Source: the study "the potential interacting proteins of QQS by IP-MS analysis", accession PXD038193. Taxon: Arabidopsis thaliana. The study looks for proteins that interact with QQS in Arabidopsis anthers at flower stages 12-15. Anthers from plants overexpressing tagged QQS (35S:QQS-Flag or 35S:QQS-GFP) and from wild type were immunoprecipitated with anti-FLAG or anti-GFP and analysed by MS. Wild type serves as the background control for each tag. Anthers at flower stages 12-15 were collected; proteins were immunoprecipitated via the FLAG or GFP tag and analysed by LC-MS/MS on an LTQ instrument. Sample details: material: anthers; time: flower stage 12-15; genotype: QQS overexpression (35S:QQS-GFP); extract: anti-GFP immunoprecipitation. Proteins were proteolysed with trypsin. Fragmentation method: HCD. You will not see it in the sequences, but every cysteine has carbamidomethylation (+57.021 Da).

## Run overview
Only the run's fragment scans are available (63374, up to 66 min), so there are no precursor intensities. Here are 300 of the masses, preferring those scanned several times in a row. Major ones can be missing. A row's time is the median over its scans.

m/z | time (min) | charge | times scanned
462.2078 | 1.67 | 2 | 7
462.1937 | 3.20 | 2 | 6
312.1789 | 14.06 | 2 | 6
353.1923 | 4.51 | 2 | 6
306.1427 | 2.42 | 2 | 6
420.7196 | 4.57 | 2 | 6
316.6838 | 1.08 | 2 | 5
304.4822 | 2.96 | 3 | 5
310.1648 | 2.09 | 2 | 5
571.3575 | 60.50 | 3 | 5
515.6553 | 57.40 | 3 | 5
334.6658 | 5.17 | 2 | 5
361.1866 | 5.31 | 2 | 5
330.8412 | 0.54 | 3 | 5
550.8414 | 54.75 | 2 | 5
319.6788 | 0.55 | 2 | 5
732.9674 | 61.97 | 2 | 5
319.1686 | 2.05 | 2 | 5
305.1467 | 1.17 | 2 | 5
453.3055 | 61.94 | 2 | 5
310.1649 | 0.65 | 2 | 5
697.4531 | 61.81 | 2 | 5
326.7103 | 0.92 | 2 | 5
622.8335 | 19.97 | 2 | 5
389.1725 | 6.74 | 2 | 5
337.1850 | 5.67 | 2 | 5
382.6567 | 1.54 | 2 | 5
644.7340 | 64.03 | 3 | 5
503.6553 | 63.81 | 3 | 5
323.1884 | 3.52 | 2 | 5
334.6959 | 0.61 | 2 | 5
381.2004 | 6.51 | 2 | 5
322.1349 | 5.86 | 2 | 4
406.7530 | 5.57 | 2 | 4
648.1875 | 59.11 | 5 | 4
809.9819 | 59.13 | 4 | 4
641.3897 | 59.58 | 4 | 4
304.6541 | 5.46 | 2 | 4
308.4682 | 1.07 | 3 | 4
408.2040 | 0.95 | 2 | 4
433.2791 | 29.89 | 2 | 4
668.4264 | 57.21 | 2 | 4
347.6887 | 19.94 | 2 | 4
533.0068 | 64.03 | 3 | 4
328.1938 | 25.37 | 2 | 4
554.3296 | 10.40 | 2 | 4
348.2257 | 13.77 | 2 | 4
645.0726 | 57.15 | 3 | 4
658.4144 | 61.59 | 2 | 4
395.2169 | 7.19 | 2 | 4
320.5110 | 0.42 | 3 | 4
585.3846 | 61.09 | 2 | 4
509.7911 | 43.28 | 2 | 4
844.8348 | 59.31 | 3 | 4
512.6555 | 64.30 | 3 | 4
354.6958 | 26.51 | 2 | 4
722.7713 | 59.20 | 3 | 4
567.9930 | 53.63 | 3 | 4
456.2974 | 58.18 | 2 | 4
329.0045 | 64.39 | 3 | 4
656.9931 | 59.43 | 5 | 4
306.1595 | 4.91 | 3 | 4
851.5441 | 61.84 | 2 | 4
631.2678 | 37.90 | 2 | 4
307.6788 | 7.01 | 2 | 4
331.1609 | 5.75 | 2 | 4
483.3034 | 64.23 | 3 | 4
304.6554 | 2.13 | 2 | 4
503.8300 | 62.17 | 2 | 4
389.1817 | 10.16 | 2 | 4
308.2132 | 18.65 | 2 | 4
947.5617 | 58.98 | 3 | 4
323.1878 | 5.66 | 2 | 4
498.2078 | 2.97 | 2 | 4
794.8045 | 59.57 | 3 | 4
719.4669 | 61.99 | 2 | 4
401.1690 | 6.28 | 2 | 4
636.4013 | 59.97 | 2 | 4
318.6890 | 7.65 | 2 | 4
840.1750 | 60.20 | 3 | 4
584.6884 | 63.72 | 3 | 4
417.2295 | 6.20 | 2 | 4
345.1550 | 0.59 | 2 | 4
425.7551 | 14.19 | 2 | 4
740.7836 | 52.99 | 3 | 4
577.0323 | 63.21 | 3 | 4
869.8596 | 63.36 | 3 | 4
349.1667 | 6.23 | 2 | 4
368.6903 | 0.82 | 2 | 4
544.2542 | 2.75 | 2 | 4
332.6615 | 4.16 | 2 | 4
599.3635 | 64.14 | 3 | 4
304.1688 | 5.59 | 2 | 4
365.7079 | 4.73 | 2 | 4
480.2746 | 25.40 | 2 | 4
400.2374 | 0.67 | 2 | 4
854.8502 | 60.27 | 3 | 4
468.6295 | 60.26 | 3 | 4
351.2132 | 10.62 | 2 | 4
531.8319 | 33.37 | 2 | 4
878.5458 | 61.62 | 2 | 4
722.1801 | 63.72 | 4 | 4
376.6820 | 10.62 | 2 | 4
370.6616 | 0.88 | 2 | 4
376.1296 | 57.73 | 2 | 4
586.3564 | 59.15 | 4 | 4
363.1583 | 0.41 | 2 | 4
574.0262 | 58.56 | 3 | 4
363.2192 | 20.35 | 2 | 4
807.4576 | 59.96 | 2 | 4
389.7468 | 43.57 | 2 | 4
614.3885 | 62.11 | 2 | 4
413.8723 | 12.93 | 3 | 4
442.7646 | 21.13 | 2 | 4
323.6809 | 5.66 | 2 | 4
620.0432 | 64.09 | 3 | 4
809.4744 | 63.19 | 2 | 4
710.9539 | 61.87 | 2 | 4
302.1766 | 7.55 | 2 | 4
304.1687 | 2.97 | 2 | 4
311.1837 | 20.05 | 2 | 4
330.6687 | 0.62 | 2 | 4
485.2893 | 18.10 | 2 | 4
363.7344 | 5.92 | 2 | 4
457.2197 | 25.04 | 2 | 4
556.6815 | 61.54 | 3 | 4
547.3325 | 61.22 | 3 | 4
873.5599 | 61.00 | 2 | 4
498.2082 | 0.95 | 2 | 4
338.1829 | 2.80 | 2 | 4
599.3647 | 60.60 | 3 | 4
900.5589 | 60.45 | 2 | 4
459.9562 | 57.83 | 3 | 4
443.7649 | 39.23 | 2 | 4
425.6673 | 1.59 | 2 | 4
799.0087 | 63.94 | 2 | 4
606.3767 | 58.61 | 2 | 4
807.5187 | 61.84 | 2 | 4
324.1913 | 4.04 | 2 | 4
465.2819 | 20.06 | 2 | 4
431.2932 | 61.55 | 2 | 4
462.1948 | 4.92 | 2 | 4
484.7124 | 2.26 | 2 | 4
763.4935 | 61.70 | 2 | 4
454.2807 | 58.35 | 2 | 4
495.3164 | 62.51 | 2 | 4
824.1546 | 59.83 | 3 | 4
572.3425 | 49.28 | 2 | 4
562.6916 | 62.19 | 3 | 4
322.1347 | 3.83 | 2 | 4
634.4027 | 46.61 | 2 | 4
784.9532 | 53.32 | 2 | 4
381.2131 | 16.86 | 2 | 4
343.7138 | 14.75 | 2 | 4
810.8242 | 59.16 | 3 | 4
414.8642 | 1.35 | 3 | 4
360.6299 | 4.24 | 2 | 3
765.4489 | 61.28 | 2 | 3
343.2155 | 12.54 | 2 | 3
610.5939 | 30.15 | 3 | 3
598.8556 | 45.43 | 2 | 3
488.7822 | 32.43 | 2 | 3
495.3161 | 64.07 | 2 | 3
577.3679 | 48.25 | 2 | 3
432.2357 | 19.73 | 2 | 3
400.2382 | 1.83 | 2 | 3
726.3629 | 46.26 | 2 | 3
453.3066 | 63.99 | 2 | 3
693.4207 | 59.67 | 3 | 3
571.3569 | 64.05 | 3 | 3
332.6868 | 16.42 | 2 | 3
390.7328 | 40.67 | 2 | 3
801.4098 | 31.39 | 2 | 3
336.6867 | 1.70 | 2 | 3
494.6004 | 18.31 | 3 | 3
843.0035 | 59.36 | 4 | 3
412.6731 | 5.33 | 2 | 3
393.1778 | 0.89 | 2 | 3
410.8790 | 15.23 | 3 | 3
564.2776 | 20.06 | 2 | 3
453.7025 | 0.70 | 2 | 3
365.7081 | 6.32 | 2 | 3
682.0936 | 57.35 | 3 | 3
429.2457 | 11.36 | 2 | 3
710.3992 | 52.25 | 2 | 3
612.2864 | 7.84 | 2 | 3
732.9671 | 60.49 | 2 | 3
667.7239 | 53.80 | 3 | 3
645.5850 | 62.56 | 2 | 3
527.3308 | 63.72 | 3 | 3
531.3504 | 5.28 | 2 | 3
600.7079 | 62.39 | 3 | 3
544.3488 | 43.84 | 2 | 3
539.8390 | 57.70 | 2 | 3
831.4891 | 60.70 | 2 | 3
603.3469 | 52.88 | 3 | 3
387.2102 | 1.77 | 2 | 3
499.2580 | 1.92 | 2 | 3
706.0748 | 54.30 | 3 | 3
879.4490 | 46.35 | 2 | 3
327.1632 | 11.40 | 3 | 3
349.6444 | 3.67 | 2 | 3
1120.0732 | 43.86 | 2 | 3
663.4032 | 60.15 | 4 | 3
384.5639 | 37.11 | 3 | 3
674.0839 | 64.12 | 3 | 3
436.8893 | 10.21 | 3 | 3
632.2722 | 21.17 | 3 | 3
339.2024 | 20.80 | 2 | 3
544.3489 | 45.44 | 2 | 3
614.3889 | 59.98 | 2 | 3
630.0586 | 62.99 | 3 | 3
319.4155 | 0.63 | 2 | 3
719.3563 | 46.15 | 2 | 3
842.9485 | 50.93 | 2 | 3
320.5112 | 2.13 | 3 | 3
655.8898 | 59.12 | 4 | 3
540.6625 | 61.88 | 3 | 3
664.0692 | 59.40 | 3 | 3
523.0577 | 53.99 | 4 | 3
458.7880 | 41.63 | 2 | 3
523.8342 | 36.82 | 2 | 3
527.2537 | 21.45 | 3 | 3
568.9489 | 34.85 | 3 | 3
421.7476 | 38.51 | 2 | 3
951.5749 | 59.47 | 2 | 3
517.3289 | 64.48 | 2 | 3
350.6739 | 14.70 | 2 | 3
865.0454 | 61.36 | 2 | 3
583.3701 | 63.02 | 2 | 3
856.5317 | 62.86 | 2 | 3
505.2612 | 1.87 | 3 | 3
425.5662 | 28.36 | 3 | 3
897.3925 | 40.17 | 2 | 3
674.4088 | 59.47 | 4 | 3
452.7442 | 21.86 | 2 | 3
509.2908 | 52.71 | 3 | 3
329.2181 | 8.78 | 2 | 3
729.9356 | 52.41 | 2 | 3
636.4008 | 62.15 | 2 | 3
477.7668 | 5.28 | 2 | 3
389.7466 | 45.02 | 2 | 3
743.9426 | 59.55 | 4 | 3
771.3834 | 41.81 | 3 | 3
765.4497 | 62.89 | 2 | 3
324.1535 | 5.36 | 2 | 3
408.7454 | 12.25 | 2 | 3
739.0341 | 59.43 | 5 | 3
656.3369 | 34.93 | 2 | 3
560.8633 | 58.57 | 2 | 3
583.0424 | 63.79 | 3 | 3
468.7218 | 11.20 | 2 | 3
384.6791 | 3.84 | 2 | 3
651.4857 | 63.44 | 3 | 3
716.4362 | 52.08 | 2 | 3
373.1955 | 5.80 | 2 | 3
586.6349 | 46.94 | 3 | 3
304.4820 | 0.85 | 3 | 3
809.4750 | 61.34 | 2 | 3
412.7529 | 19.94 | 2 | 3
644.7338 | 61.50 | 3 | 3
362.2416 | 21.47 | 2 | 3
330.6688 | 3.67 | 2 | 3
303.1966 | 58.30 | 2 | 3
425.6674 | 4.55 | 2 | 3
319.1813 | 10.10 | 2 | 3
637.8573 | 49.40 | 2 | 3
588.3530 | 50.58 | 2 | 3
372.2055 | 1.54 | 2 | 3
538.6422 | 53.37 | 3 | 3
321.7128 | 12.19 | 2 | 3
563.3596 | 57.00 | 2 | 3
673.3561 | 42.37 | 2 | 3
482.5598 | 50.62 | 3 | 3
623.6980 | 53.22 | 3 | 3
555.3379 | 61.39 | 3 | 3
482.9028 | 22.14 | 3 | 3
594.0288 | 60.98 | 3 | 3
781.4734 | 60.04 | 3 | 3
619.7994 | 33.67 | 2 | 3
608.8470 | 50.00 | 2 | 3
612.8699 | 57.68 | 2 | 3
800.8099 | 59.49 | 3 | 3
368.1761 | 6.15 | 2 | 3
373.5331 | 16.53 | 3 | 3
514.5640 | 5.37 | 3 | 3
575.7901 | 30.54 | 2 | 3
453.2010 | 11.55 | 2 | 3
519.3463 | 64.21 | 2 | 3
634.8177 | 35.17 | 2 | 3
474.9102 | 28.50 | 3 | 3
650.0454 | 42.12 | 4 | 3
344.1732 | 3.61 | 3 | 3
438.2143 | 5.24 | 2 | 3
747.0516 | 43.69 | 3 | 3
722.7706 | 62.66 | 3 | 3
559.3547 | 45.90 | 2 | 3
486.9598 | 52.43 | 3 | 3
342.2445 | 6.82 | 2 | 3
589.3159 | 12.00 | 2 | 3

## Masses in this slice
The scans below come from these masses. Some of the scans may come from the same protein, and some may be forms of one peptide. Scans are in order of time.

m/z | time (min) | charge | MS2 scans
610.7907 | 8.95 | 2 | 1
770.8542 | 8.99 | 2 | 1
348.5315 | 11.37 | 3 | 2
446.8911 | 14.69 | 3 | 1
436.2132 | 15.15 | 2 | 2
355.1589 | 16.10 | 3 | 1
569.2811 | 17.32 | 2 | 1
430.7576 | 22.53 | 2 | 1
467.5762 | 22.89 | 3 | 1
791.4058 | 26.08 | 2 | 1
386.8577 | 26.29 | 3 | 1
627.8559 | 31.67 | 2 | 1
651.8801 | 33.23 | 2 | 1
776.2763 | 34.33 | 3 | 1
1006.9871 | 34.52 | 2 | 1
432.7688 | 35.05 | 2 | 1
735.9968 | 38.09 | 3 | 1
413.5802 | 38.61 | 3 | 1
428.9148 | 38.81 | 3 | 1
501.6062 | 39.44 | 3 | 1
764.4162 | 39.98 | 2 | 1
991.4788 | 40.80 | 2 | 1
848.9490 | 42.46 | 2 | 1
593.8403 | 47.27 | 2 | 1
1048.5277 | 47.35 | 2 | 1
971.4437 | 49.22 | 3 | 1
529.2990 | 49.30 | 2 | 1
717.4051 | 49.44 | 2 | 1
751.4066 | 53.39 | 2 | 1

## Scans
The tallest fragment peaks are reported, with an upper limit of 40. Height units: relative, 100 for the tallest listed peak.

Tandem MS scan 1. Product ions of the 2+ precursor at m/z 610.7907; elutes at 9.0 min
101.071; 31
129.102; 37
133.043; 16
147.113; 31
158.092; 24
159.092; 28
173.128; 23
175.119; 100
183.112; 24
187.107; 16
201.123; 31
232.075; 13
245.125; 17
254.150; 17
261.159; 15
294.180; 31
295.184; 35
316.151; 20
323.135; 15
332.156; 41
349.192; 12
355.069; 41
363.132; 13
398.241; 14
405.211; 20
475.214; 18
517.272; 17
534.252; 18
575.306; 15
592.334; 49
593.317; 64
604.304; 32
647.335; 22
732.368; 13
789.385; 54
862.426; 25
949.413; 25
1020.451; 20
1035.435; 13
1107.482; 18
Fragment annotation:
175.119 → y1 +R
517.272 → y5
604.304 → y6 +S
732.368 → y7 +Q
789.385 → y8 +G
949.413 → y9 +C
475.214 → y9++
1020.451 → y10 +A
1107.482 → y11 +S
201.123 → b2 +IS
158.092 → y1-NH3
183.112 → b2-H2O
254.150 → b3-H2O
173.128 → a2
101.071 → imm. Q
133.043 → imm. C(cam)
Top candidate: ISACGQSGAVDR (very high)

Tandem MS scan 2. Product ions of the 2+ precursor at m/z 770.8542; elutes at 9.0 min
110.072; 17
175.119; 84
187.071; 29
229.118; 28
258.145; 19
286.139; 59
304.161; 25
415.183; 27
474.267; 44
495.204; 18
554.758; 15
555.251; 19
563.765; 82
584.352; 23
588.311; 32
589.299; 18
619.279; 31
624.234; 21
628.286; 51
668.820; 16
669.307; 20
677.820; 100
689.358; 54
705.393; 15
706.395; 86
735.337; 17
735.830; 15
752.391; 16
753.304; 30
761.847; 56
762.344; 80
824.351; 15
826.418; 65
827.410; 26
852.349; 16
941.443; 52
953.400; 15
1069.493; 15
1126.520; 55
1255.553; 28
Fragment annotation:
175.119 → y1 +R
304.161 → y2 +E
474.267 → y4 +GI
588.311 → y5 +N
689.358 → y6 +T
826.418 → y7 +H
941.443 → y8 +D
1069.493 → y9 +Q
1126.520 → y10 +G
563.765 → y10++
1255.553 → y11 +E
628.286 → y11++
677.820 → y12++ +V
735.337 → y13++ +D
187.071 → b2 +AD
286.139 → b3 +V
415.183 → b4 +E
852.349 → b8
953.400 → b9 +T
619.279 → b12++ +NGI
554.758 → y10-H2O++
555.251 → y10-NH3++
668.820 → y12-H2O++
669.307 → y12-NH3++
258.145 → a3
824.351 → a8
761.847 → prec-H2O++
762.344 → prec-NH3++
229.118 → internal VE
110.072 → imm. H
Top candidate: ADVEGQDHTNGIER (very high)

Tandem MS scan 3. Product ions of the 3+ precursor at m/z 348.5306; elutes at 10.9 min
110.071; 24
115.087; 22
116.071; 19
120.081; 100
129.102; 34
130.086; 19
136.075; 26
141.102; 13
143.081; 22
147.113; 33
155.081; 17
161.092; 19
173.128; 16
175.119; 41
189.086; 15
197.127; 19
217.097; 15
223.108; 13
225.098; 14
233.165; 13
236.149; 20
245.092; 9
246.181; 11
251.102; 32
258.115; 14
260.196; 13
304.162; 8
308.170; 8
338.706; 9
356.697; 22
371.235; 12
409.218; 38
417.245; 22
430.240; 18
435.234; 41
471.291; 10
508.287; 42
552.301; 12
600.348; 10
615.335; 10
Fragment annotation: nothing assigned
Top candidate: not identified

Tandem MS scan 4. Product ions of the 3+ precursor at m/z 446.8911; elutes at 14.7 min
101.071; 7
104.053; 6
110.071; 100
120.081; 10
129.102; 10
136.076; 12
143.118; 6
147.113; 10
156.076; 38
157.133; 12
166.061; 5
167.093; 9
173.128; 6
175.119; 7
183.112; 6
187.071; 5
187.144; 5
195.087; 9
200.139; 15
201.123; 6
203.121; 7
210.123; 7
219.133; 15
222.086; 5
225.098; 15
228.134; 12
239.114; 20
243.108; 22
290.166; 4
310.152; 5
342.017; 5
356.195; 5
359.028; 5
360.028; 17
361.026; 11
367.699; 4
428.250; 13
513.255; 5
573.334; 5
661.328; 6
Fragment annotation:
175.119 → y1 +R
573.334 → y5
110.071 → imm. H
Top candidate: NSPGCLHPLTSR (low)

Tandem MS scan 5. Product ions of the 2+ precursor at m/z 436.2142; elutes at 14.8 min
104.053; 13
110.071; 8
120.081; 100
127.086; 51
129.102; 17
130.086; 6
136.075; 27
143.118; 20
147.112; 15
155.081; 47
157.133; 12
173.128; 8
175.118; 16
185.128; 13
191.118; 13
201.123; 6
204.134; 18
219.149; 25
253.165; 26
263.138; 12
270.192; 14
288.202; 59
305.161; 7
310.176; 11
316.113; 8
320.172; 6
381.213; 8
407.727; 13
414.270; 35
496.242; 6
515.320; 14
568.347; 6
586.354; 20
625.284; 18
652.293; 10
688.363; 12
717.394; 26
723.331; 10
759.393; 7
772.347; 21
Fragment annotation:
147.112 → y1 +K
310.176 → y2 +Y
381.213 → y3 +A
496.242 → y4 +D
625.284 → y5 +E
772.347 → y6 +F
129.102 → y1-H2O
130.086 → y1-NH3
219.149 → a2
316.113 → internal EDA
120.081 → imm. F
136.075 → imm. Y
Top candidate: VFEDAYK (very high)

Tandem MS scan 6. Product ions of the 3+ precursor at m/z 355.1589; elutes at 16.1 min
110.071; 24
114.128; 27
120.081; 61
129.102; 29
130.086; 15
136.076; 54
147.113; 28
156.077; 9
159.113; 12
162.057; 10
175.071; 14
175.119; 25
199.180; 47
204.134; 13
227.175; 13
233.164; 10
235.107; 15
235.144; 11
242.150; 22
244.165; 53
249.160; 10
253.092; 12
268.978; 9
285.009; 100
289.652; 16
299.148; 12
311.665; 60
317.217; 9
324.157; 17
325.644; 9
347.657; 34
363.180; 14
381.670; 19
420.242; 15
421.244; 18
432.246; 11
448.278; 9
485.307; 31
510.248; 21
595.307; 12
Fragment annotation:
175.119 → y1 +R
363.180 → y3 +GM
510.248 → y4 +F
324.157 → y5++ +H
381.670 → y6++ +D
175.071 → a2
110.071 → imm. H
120.081 → imm. F
Top candidate: DSVDHFGMR (very high)

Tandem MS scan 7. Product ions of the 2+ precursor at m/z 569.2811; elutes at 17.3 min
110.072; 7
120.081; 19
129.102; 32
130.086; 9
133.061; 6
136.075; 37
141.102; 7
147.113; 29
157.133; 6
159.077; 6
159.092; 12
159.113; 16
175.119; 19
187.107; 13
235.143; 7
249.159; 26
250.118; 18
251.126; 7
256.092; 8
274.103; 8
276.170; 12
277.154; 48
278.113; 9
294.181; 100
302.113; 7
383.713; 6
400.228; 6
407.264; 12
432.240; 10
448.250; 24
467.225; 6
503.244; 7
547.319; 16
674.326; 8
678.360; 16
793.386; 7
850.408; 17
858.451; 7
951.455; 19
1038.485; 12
Fragment annotation:
175.119 → y1 +R
448.250 → y4 +SVS
547.319 → y5 +V
678.360 → y6 +M
793.386 → y7 +D
850.408 → y8 +G
951.455 → y9 +T
1038.485 → y10 +S
187.107 → b2 +VS
467.225 → y9-H2O++
159.113 → a2
256.092 → internal TGD-H2O
274.103 → internal TGD
Top candidate: VSTGDMVSVSR (very high)

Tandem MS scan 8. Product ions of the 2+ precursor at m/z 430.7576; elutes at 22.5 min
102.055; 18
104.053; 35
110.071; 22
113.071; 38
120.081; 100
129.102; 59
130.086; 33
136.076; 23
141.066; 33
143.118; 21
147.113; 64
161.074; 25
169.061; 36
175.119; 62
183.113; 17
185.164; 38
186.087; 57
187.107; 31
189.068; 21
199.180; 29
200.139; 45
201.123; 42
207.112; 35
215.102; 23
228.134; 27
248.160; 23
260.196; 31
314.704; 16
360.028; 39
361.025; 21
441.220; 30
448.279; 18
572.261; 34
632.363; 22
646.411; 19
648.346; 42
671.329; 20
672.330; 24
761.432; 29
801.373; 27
Fragment annotation:
147.113 → y1 +K
248.160 → y2 +T
448.279 → y4 +SL
646.411 → y6 +VV
761.432 → y7 +D
215.102 → b2 +VD
129.102 → y1-H2O
130.086 → y1-NH3
314.704 → y6-H2O++
187.107 → a2
Top candidate: VDVVSLTK (very high)

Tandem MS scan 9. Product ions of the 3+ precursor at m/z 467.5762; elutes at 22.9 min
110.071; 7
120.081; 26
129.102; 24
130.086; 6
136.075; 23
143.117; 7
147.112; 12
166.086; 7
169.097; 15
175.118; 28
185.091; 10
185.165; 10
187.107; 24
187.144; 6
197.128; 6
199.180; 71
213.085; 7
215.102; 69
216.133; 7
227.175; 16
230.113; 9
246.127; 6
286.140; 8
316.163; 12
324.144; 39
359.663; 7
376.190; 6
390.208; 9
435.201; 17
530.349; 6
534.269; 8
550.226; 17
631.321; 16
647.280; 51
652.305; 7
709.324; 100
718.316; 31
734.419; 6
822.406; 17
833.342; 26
Fragment annotation:
175.118 → y1 +R
534.269 → y4 +PFD
631.321 → y5 +P
316.163 → y5++
213.085 → b2 +DP
185.091 → a2
286.140 → a3
120.081 → imm. F
Top candidate: DPTQISKPPFDR (high)

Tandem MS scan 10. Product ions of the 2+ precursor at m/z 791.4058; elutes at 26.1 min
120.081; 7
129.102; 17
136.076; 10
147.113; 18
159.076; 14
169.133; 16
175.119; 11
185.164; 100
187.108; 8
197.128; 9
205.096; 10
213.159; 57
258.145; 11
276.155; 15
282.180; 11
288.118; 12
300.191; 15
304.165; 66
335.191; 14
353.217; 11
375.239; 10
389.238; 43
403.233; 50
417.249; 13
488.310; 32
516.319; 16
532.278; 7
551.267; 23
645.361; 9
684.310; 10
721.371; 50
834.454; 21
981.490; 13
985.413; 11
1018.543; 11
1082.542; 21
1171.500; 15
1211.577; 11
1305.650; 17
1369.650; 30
Fragment annotation:
147.113 → y1 +K
335.191 → y3 +ST
551.267 → y5 +SE
721.371 → y7 +GL
834.454 → y8 +I
981.490 → y9 +M(+15.99)
1082.542 → y10 +T
1211.577 → y11 +E
1369.650 → y13 +SA
213.159 → b2 +IV
300.191 → b3 +S
129.102 → y1-H2O
1018.543 → y10-CH4SO
1305.650 → y13-CH4SO
282.180 → b3-H2O
353.217 → b4-H2O
185.164 → a2
159.076 → internal SA
187.108 → internal VS
258.145 → internal VSA
288.118 → internal SAE
Top candidate: IVSAETM(+15.99)IGLSESTK (very high)

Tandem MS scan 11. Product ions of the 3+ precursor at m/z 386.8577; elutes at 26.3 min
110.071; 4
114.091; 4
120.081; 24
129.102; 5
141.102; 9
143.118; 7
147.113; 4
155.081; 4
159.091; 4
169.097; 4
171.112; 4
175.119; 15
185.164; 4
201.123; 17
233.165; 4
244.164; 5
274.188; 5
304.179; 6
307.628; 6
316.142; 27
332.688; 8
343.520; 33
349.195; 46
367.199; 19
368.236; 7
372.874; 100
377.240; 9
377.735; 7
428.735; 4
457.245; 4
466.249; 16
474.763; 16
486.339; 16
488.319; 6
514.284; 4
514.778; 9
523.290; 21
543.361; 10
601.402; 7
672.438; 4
Fragment annotation:
147.113 → y1 +K
244.164 → y2 +P
129.102 → y1-H2O
233.165 → a2
110.071 → imm. H
120.081 → imm. F
159.091 → imm. W
Top candidate: FLDDTWHPK (high)

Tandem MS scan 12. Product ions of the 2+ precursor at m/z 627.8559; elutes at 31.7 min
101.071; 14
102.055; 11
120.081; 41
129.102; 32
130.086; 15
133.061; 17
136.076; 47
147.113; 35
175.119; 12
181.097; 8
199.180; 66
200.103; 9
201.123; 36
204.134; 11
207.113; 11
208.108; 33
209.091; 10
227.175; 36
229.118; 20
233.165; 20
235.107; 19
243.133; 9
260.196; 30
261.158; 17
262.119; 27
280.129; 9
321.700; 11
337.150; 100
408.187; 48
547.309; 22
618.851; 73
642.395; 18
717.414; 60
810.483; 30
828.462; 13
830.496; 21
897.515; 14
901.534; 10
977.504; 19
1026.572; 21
Fragment annotation:
147.113 → y1 +K
260.196 → y2 +L
547.309 → y5 +SAE
717.414 → y7 +GI
830.496 → y8 +L
901.534 → y9 +A
129.102 → y1-H2O
130.086 → y1-NH3
208.108 → b2-H2O
209.091 → b2-NH3
337.150 → b3-NH3
408.187 → b4-NH3
977.504 → b10-H2O
101.071 → a1
618.851 → prec-H2O++
200.103 → internal QA
201.123 → internal IS
243.133 → internal EL
102.055 → imm. E
Top candidate: QPQALGISAELK (very high)

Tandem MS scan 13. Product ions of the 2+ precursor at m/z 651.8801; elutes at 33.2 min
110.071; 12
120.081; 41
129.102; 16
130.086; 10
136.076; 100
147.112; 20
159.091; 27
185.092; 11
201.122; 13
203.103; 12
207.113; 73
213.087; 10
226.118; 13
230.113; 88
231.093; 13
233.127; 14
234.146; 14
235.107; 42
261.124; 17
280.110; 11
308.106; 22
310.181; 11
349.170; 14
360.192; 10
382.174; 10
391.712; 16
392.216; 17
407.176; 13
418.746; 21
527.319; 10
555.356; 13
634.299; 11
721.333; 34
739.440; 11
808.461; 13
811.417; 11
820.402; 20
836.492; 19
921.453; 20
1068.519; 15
Fragment annotation:
147.112 → y1 +K
231.093 → b2 +TE
129.102 → y1-H2O
130.086 → y1-NH3
213.087 → b2-H2O
203.103 → a2
Top candidate: TETTTLVTPVLK (low)

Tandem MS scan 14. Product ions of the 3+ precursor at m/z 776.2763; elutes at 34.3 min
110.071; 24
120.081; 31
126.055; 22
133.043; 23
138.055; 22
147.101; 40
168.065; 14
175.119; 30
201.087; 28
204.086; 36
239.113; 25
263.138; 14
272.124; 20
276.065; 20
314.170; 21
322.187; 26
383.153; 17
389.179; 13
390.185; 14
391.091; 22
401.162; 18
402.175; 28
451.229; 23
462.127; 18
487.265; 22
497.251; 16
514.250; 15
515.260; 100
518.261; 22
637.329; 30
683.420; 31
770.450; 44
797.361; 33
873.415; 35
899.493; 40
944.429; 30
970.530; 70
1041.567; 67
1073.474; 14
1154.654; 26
Fragment annotation:
175.119 → y1 +R
322.187 → y2 +F
451.229 → y3 +E
637.329 → y5 +SV
797.361 → y6 +C
944.429 → y7 +F
1073.474 → y8 +E
276.065 → b2 +DC
391.091 → b3 +D
462.127 → b4 +A
120.081 → imm. F
133.043 → imm. C(cam)
Top candidate: DCDACDGDGQCEFCSVEFR (very high)

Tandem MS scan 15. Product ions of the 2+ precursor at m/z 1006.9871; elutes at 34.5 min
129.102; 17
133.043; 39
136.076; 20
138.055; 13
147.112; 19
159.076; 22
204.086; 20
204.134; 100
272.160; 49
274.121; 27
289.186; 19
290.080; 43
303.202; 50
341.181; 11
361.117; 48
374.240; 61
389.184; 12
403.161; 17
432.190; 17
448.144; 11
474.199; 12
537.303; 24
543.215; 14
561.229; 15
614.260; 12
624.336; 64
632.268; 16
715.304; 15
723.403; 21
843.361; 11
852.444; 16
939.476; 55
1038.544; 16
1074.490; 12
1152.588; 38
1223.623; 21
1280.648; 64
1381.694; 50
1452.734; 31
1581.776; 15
Fragment annotation:
147.112 → y1 +K
204.134 → y2 +G
303.202 → y3 +V
374.240 → y4 +A
537.303 → y5 +Y
624.336 → y6 +S
723.403 → y7 +V
852.444 → y8 +E
939.476 → y9 +S
1038.544 → y10 +V
1152.588 → y11 +N
1223.623 → y12 +A
1280.648 → y13 +G
1381.694 → y14 +T
1452.734 → y15 +A
1581.776 → y16 +E
159.076 → b2 +SA
272.160 → b3 +L
432.190 → b4 +C
561.229 → b5 +E
632.268 → b6 +A
1074.490 → b11
129.102 → y1-H2O
614.260 → b6-H2O
715.304 → b7-H2O
843.361 → b9-H2O
274.121 → internal LC
290.080 → internal CE
361.117 → internal CEA
403.161 → internal LCE
474.199 → internal ALCE
133.043 → imm. C(cam)
136.076 → imm. Y
Top candidate: SALCEATGANVSEVSYAVGK (very high)

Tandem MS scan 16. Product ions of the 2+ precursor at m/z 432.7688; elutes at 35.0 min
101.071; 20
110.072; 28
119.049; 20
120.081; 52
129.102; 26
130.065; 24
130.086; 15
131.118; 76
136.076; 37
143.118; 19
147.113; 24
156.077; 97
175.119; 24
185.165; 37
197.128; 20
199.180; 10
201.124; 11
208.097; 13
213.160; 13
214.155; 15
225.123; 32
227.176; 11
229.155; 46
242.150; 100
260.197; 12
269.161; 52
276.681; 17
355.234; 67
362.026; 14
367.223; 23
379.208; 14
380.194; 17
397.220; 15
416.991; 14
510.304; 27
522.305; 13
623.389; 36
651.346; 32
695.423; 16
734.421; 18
Fragment annotation:
156.077 → y1 +H
269.161 → y2 +I
397.220 → y3 +Q
510.304 → y4 +L
623.389 → y5 +I
242.150 → b2 +LQ
355.234 → b3 +I
379.208 → y3-H2O
380.194 → y3-NH3
734.421 → y6-NH3
225.123 → b2-NH3
214.155 → a2
199.180 → internal IL-CO
227.176 → internal IL
101.071 → imm. Q
110.072 → imm. H
Top candidate: LQILQIH (very high)

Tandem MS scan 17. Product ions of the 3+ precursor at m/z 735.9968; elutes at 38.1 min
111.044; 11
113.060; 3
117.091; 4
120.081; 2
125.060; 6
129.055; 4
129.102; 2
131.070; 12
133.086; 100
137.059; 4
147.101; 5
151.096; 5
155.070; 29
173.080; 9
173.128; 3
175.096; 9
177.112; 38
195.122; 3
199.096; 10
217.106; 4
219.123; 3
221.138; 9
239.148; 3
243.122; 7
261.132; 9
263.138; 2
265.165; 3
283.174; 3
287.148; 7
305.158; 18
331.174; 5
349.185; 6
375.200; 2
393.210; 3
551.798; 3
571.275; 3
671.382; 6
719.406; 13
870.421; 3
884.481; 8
Fragment annotation:
571.275 → y5
870.421 → y8 +GEL
173.128 → a2
120.081 → imm. F
Top candidate: LSDDTVEADDQFGELGAHMR (low)

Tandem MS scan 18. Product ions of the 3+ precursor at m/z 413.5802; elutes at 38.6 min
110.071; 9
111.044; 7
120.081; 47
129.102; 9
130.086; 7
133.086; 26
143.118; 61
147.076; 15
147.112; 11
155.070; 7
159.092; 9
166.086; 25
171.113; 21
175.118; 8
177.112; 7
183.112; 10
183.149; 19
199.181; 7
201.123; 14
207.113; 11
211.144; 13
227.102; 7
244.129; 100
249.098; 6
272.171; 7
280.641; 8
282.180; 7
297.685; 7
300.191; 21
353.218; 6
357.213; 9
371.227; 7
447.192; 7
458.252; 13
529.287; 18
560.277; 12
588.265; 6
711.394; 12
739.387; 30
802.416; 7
Fragment annotation:
147.112 → y1 +K
802.416 → y7
458.252 → y8++ +L
211.144 → b2 +IP
129.102 → y1-H2O
130.086 → y1-NH3
183.149 → a2
110.071 → imm. H
120.081 → imm. F
Top candidate: IPLLTNHFGVK (high)

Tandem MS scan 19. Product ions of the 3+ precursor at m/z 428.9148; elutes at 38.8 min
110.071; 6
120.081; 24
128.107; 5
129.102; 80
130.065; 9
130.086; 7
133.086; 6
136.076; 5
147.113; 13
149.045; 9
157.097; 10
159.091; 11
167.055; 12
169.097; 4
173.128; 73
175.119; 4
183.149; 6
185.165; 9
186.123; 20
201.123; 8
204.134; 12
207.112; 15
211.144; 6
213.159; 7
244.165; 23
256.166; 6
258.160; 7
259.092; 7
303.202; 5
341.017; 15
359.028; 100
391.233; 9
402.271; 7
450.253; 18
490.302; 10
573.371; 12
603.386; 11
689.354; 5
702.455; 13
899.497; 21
Fragment annotation:
147.113 → y1 +K
689.354 → y5
899.497 → y7 +PL
450.253 → y7++
201.123 → b2 +SI
129.102 → y1-H2O
130.086 → y1-NH3
173.128 → a2
159.091 → imm. W
Top candidate: SIGKPLDQWLK (moderate)

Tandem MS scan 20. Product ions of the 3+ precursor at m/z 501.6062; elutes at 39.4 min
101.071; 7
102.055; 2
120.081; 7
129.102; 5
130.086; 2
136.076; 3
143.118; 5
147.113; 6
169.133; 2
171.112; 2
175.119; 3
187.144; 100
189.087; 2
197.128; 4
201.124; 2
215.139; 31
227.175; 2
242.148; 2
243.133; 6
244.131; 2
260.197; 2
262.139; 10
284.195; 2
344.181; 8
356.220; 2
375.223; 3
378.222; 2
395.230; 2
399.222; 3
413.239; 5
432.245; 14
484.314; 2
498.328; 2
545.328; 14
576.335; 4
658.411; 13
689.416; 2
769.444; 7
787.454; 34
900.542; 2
Fragment annotation:
147.113 → y1 +K
260.197 → y2 +L
576.335 → y5 +STQ
689.416 → y6 +L
129.102 → y1-H2O
130.086 → y1-NH3
189.087 → a2
101.071 → imm. Q
102.055 → imm. E
Top candidate: SEQVDAALLSTQLK (high)

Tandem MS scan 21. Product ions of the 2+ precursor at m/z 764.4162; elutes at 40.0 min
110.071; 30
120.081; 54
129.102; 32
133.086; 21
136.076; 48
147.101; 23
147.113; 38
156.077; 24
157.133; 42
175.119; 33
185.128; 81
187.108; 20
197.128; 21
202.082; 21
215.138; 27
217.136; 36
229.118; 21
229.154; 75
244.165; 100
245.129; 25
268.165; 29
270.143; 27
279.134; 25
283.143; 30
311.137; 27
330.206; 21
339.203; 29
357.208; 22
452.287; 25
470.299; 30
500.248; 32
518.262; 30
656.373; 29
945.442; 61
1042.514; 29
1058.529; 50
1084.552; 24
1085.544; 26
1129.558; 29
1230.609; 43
Fragment annotation:
147.113 → y1 +K
244.165 → y2 +P
656.373 → y6
945.442 → y8 +CE
1058.529 → y9 +L
1129.558 → y10 +A
1230.609 → y11 +T
185.128 → b2 +AL
470.299 → b5 +ITA
129.102 → y1-H2O
452.287 → b5-H2O
157.133 → a2
339.203 → internal QLP
Top candidate: ALITALCEGNQLPK (very high)

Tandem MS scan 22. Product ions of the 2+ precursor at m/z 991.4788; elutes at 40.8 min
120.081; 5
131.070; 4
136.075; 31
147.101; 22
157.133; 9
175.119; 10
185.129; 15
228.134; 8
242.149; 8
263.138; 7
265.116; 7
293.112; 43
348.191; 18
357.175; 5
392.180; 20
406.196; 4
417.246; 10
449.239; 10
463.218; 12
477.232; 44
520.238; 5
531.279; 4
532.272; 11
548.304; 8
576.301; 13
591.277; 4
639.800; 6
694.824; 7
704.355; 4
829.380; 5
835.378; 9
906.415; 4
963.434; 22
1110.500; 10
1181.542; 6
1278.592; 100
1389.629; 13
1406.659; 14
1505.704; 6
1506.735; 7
Fragment annotation:
175.119 → y1 +R
417.246 → y3 +LE
532.272 → y4 +D
835.378 → y7 +STD
906.415 → y8 +A
963.434 → y9 +G
1110.500 → y10 +F
1181.542 → y11 +A
591.277 → y11++
1278.592 → y12 +P
639.800 → y12++
1406.659 → y13 +Q
185.129 → b2 +AI
348.191 → b3 +Y
477.232 → b4 +E
576.301 → b5 +V
704.355 → b6 +Q
1389.629 → y13-NH3
694.824 → y13-H2O++
157.133 → a2
449.239 → a4
548.304 → a5
228.134 → internal VQ
265.116 → internal YE-CO
293.112 → internal YE
357.175 → internal EVQ
392.180 → internal YEV
406.196 → internal IYE
520.238 → internal YEVQ
120.081 → imm. F
136.075 → imm. Y
Top candidate: AIYEVQPAFGASTDDLER (very high)

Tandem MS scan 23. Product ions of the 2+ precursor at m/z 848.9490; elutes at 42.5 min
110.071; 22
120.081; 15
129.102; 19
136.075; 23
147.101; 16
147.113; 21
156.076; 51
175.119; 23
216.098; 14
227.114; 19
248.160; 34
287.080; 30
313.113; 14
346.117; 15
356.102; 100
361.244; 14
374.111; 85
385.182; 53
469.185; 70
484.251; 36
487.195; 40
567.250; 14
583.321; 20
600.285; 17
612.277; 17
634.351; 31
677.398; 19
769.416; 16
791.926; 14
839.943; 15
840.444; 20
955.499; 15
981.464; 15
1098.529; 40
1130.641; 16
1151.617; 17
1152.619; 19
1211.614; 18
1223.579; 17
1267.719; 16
Fragment annotation:
147.113 → y1 +K
248.160 → y2 +T
361.244 → y3 +L
1130.641 → y10
634.351 → y11++ +H
567.250 → b6
981.464 → b10
1223.579 → b12 +NQ
129.102 → y1-H2O
313.113 → b4-H2O
839.943 → prec-H2O++
840.444 → prec-NH3++
216.098 → internal GTG
110.071 → imm. H
Top candidate: DGTGVHDSIVNQLLTK (high)

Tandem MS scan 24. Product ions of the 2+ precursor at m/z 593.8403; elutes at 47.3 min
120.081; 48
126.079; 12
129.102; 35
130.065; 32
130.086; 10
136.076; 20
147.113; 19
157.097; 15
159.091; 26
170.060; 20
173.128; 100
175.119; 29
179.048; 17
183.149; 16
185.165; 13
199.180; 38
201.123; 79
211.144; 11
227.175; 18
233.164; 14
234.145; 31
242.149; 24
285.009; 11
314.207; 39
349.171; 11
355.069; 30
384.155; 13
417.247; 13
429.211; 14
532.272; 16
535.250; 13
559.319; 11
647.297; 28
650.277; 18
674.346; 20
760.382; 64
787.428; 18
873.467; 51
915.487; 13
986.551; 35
Fragment annotation:
175.119 → y1 +R
417.247 → y3 +IE
532.272 → y4 +D
647.297 → y5 +D
760.382 → y6 +L
873.467 → y7 +I
986.551 → y8 +I
201.123 → b2 +SI
314.207 → b3 +I
173.128 → a2
199.180 → internal II-CO
227.175 → internal II
Top candidate: SIIILDDIER (very high)

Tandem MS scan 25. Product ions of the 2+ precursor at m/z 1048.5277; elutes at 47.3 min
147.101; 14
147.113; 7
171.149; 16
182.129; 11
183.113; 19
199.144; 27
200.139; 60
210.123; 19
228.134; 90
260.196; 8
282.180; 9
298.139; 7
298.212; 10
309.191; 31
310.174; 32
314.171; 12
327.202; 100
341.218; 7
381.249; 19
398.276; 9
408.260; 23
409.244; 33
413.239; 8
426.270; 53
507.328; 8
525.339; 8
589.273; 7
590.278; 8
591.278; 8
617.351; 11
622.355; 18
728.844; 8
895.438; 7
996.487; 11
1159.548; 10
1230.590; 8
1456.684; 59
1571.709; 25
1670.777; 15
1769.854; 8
Fragment annotation:
147.113 → y1 +K
260.196 → y2 +I
617.351 → y5 +EEV
895.438 → y7 +YD
996.487 → y8 +T
1159.548 → y9 +Y
1230.590 → y10 +A
1456.684 → y12 +PE
728.844 → y12++
1571.709 → y13 +D
1670.777 → y14 +V
1769.854 → y15 +V
228.134 → b2 +QV
327.202 → b3 +V
426.270 → b4 +V
525.339 → b5 +V
210.123 → b2-H2O
309.191 → b3-H2O
310.174 → b3-NH3
408.260 → b4-H2O
409.244 → b4-NH3
507.328 → b5-H2O
622.355 → b6-H2O
200.139 → a2
398.276 → a4
171.149 → internal VV-CO
199.144 → internal VV
298.139 → internal PEA
298.212 → internal VVV
314.171 → internal VVD
413.239 → internal VVVD
Top candidate: QVVVVDPEAYTYDEEVIK (very high)

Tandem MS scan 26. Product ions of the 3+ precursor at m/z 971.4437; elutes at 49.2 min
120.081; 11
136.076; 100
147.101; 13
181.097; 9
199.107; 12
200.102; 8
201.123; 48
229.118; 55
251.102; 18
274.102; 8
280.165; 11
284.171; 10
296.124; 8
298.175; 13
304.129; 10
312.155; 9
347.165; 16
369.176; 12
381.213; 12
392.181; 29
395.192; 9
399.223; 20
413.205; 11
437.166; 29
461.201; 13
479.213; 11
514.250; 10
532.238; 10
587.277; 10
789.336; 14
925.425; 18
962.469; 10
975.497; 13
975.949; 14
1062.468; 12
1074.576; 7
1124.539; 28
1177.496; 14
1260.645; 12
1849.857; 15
Fragment annotation:
284.171 → y2 +HK
587.277 → y5 +SSE
789.336 → y7 +SD
1062.468 → y10 +SSV
1177.496 → y11 +D
1849.857 → y17
925.425 → y17++
975.949 → y18++ +T
1124.539 → y21++ +PTV
229.118 → b2 +DL
392.181 → b3 +Y
479.213 → b4 +S
461.201 → b4-H2O
532.238 → b5-H2O
201.123 → a2
181.097 → internal PT-H2O
199.107 → internal PT
251.102 → internal YS
274.102 → internal SAD
280.165 → internal PTV-H2O
298.175 → internal PTV
312.155 → internal PVD
399.223 → internal PTVT
413.205 → internal DPTV
437.166 → internal YSAD
120.081 → imm. F
136.076 → imm. Y
Top candidate: DLYSADPTVTPVDFTIDSSVSDSSEHK (high)

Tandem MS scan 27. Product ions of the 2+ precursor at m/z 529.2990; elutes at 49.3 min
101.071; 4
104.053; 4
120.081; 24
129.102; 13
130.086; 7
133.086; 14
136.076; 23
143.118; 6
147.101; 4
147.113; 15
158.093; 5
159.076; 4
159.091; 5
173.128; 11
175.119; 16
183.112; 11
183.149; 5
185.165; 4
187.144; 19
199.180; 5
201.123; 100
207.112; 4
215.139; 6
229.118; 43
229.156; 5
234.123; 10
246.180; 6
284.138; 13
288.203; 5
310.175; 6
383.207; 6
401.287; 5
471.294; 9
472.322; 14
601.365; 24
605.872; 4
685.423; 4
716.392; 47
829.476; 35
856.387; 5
Fragment annotation:
175.119 → y1 +R
288.203 → y2 +L
401.287 → y3 +L
472.322 → y4 +A
601.365 → y5 +E
716.392 → y6 +D
829.476 → y7 +L
229.118 → b2 +DL
158.093 → y1-NH3
201.123 → a2
Top candidate: DLLDEALLR (very high)

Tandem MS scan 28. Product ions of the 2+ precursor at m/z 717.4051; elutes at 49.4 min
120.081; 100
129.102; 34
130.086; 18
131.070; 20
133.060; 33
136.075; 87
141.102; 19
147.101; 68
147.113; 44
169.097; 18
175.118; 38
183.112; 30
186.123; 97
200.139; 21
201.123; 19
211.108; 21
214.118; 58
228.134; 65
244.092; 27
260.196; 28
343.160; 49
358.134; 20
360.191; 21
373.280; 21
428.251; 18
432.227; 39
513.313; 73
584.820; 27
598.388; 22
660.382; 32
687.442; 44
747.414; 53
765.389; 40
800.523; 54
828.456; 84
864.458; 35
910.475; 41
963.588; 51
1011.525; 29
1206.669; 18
Fragment annotation:
147.113 → y1 +K
260.196 → y2 +L
373.280 → y3 +L
687.442 → y6 +TNV
800.523 → y7 +L
963.588 → y8 +Y
1206.669 → y10 +DQ
228.134 → b2 +LN
343.160 → b3 +D
129.102 → y1-H2O
130.086 → y1-NH3
211.108 → b2-NH3
200.139 → a2
358.134 → internal NDQ
428.251 → internal LTNV
136.075 → imm. Y
Top candidate: LNDQYLTNVLLK (very high)
Looks chimeric with: NVVCNFTEGAM(+15.99)YSFPQIR (3+, m/z 717.00): y1 175.118, b2 214.118, y4 513.313, y5 660.382, y6 747.414, y7 910.475

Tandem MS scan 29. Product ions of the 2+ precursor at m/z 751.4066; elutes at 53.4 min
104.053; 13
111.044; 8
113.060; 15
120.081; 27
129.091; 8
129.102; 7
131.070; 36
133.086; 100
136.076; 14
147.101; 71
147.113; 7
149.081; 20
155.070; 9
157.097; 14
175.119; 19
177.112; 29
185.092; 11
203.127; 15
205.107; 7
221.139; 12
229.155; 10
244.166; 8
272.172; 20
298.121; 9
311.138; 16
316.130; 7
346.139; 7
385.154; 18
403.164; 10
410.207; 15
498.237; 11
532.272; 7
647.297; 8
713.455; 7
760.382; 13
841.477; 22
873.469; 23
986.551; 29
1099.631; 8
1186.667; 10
Relative to scan 24, this peptide measures about 315.13 Da heavier. The peaks in common include scan 24's y1, y4, y5, y6, y7 and y8.
Fragment annotation:
175.119 → y1 +R
532.272 → y4 +DIE
647.297 → y5 +D
760.382 → y6 +L
873.469 → y7 +I
986.551 → y8 +I
1099.631 → y9 +I
1186.667 → y10 +S
185.092 → b2 +SP
316.130 → b3 +M
403.164 → b4 +S
298.121 → b3-H2O
385.154 → b4-H2O
498.237 → b5-H2O
157.097 → a2
104.053 → imm. M
Top candidate: SPMSIIILDDIER (high)

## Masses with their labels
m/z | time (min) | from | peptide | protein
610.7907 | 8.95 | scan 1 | ISACGQSGAVDR | MRL1
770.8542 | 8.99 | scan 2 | ADVEGQDHTNGIER | NSF
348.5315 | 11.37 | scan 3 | no label | -
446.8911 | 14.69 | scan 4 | NSPGCLHPLTSR (only a guess) | ARM repeat superfamily protein (F4IE40), if the peptide is right
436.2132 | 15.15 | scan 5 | VFEDAYK | NSF
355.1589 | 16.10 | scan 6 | DSVDHFGMR | At5g15110
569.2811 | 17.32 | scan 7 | VSTGDMVSVSR | NSF
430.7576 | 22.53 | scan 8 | VDVVSLTK | RNA polymerase subunit (Q8LD68)
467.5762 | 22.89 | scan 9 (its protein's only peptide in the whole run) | DPTQISKPPFDR | ROH1A (rests on one peptide)
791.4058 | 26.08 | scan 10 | IVSAETM(+15.99)IGLSESTK | NSF
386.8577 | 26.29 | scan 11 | FLDDTWHPK | AGO9
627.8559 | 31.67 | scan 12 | QPQALGISAELK | FDC2
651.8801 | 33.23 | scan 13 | TETTTLVTPVLK (uncertain) | ARM repeat superfamily protein (F4IE40), if the peptide is right
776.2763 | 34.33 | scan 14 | DCDACDGDGQCEFCSVEFR | NRPB3
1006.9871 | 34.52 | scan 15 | SALCEATGANVSEVSYAVGK | UGD3
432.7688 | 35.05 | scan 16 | LQILQIH | NSF
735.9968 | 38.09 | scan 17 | LSDDTVEADDQFGELGAHMR (uncertain) | NRPB3, if the peptide is right
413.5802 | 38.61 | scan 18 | IPLLTNHFGVK | AGO9
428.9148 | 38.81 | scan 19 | SIGKPLDQWLK (uncertain) | UGD3, if the peptide is right
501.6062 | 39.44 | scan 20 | SEQVDAALLSTQLK | NSF
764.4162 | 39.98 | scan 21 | ALITALCEGNQLPK | MRL1
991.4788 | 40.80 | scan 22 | AIYEVQPAFGASTDDLER | NSF
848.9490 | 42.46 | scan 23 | DGTGVHDSIVNQLLTK | NSF
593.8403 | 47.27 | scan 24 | SIIILDDIER | NSF
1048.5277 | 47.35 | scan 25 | QVVVVDPEAYTYDEEVIK | NRPB3 (or a close relative)
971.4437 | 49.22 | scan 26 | DLYSADPTVTPVDFTIDSSVSDSSEHK | NRPB3
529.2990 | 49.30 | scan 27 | DLLDEALLR | NSF
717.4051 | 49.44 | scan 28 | LNDQYLTNVLLK | AGO9
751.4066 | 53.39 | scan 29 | SPMSIIILDDIER | NSF

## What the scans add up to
- Scans 1 and 21: 2 peptides of Pentatricopeptide repeat-containing protein MRL1, chloroplastic (MRL1, Q0WLC6). These scans cover residues 579-590 and 754-767 of its 1089 residues.
- Scans 2, 5, 7, 10, 16, 20, 22, 23, 24, 27 and 29: 11 peptides of Vesicle-fusing ATPase (NSF, Q9M0Y8). These scans cover residues 81-91, 116-129, 159-172, 339-354, 374-382, 401-407, 478-495, 561-575 and 582-601 of its 742 residues.
- Scans 11, 18 and 28: 3 peptides of Protein argonaute 9 (AGO9, Q84VQ0). These scans cover residues 50-60, 587-598 and 738-746 of its 896 residues.
- Scans 14, 25 and 26: 3 peptides of DNA-directed RNA polymerases II, IV and V subunit 3 (NRPB3, Q39211). These scans cover residues 89-107, 124-150 and 229-246 of its 319 residues. 1 of the peptides could also come from a close relative. Scan 17 may belong here too.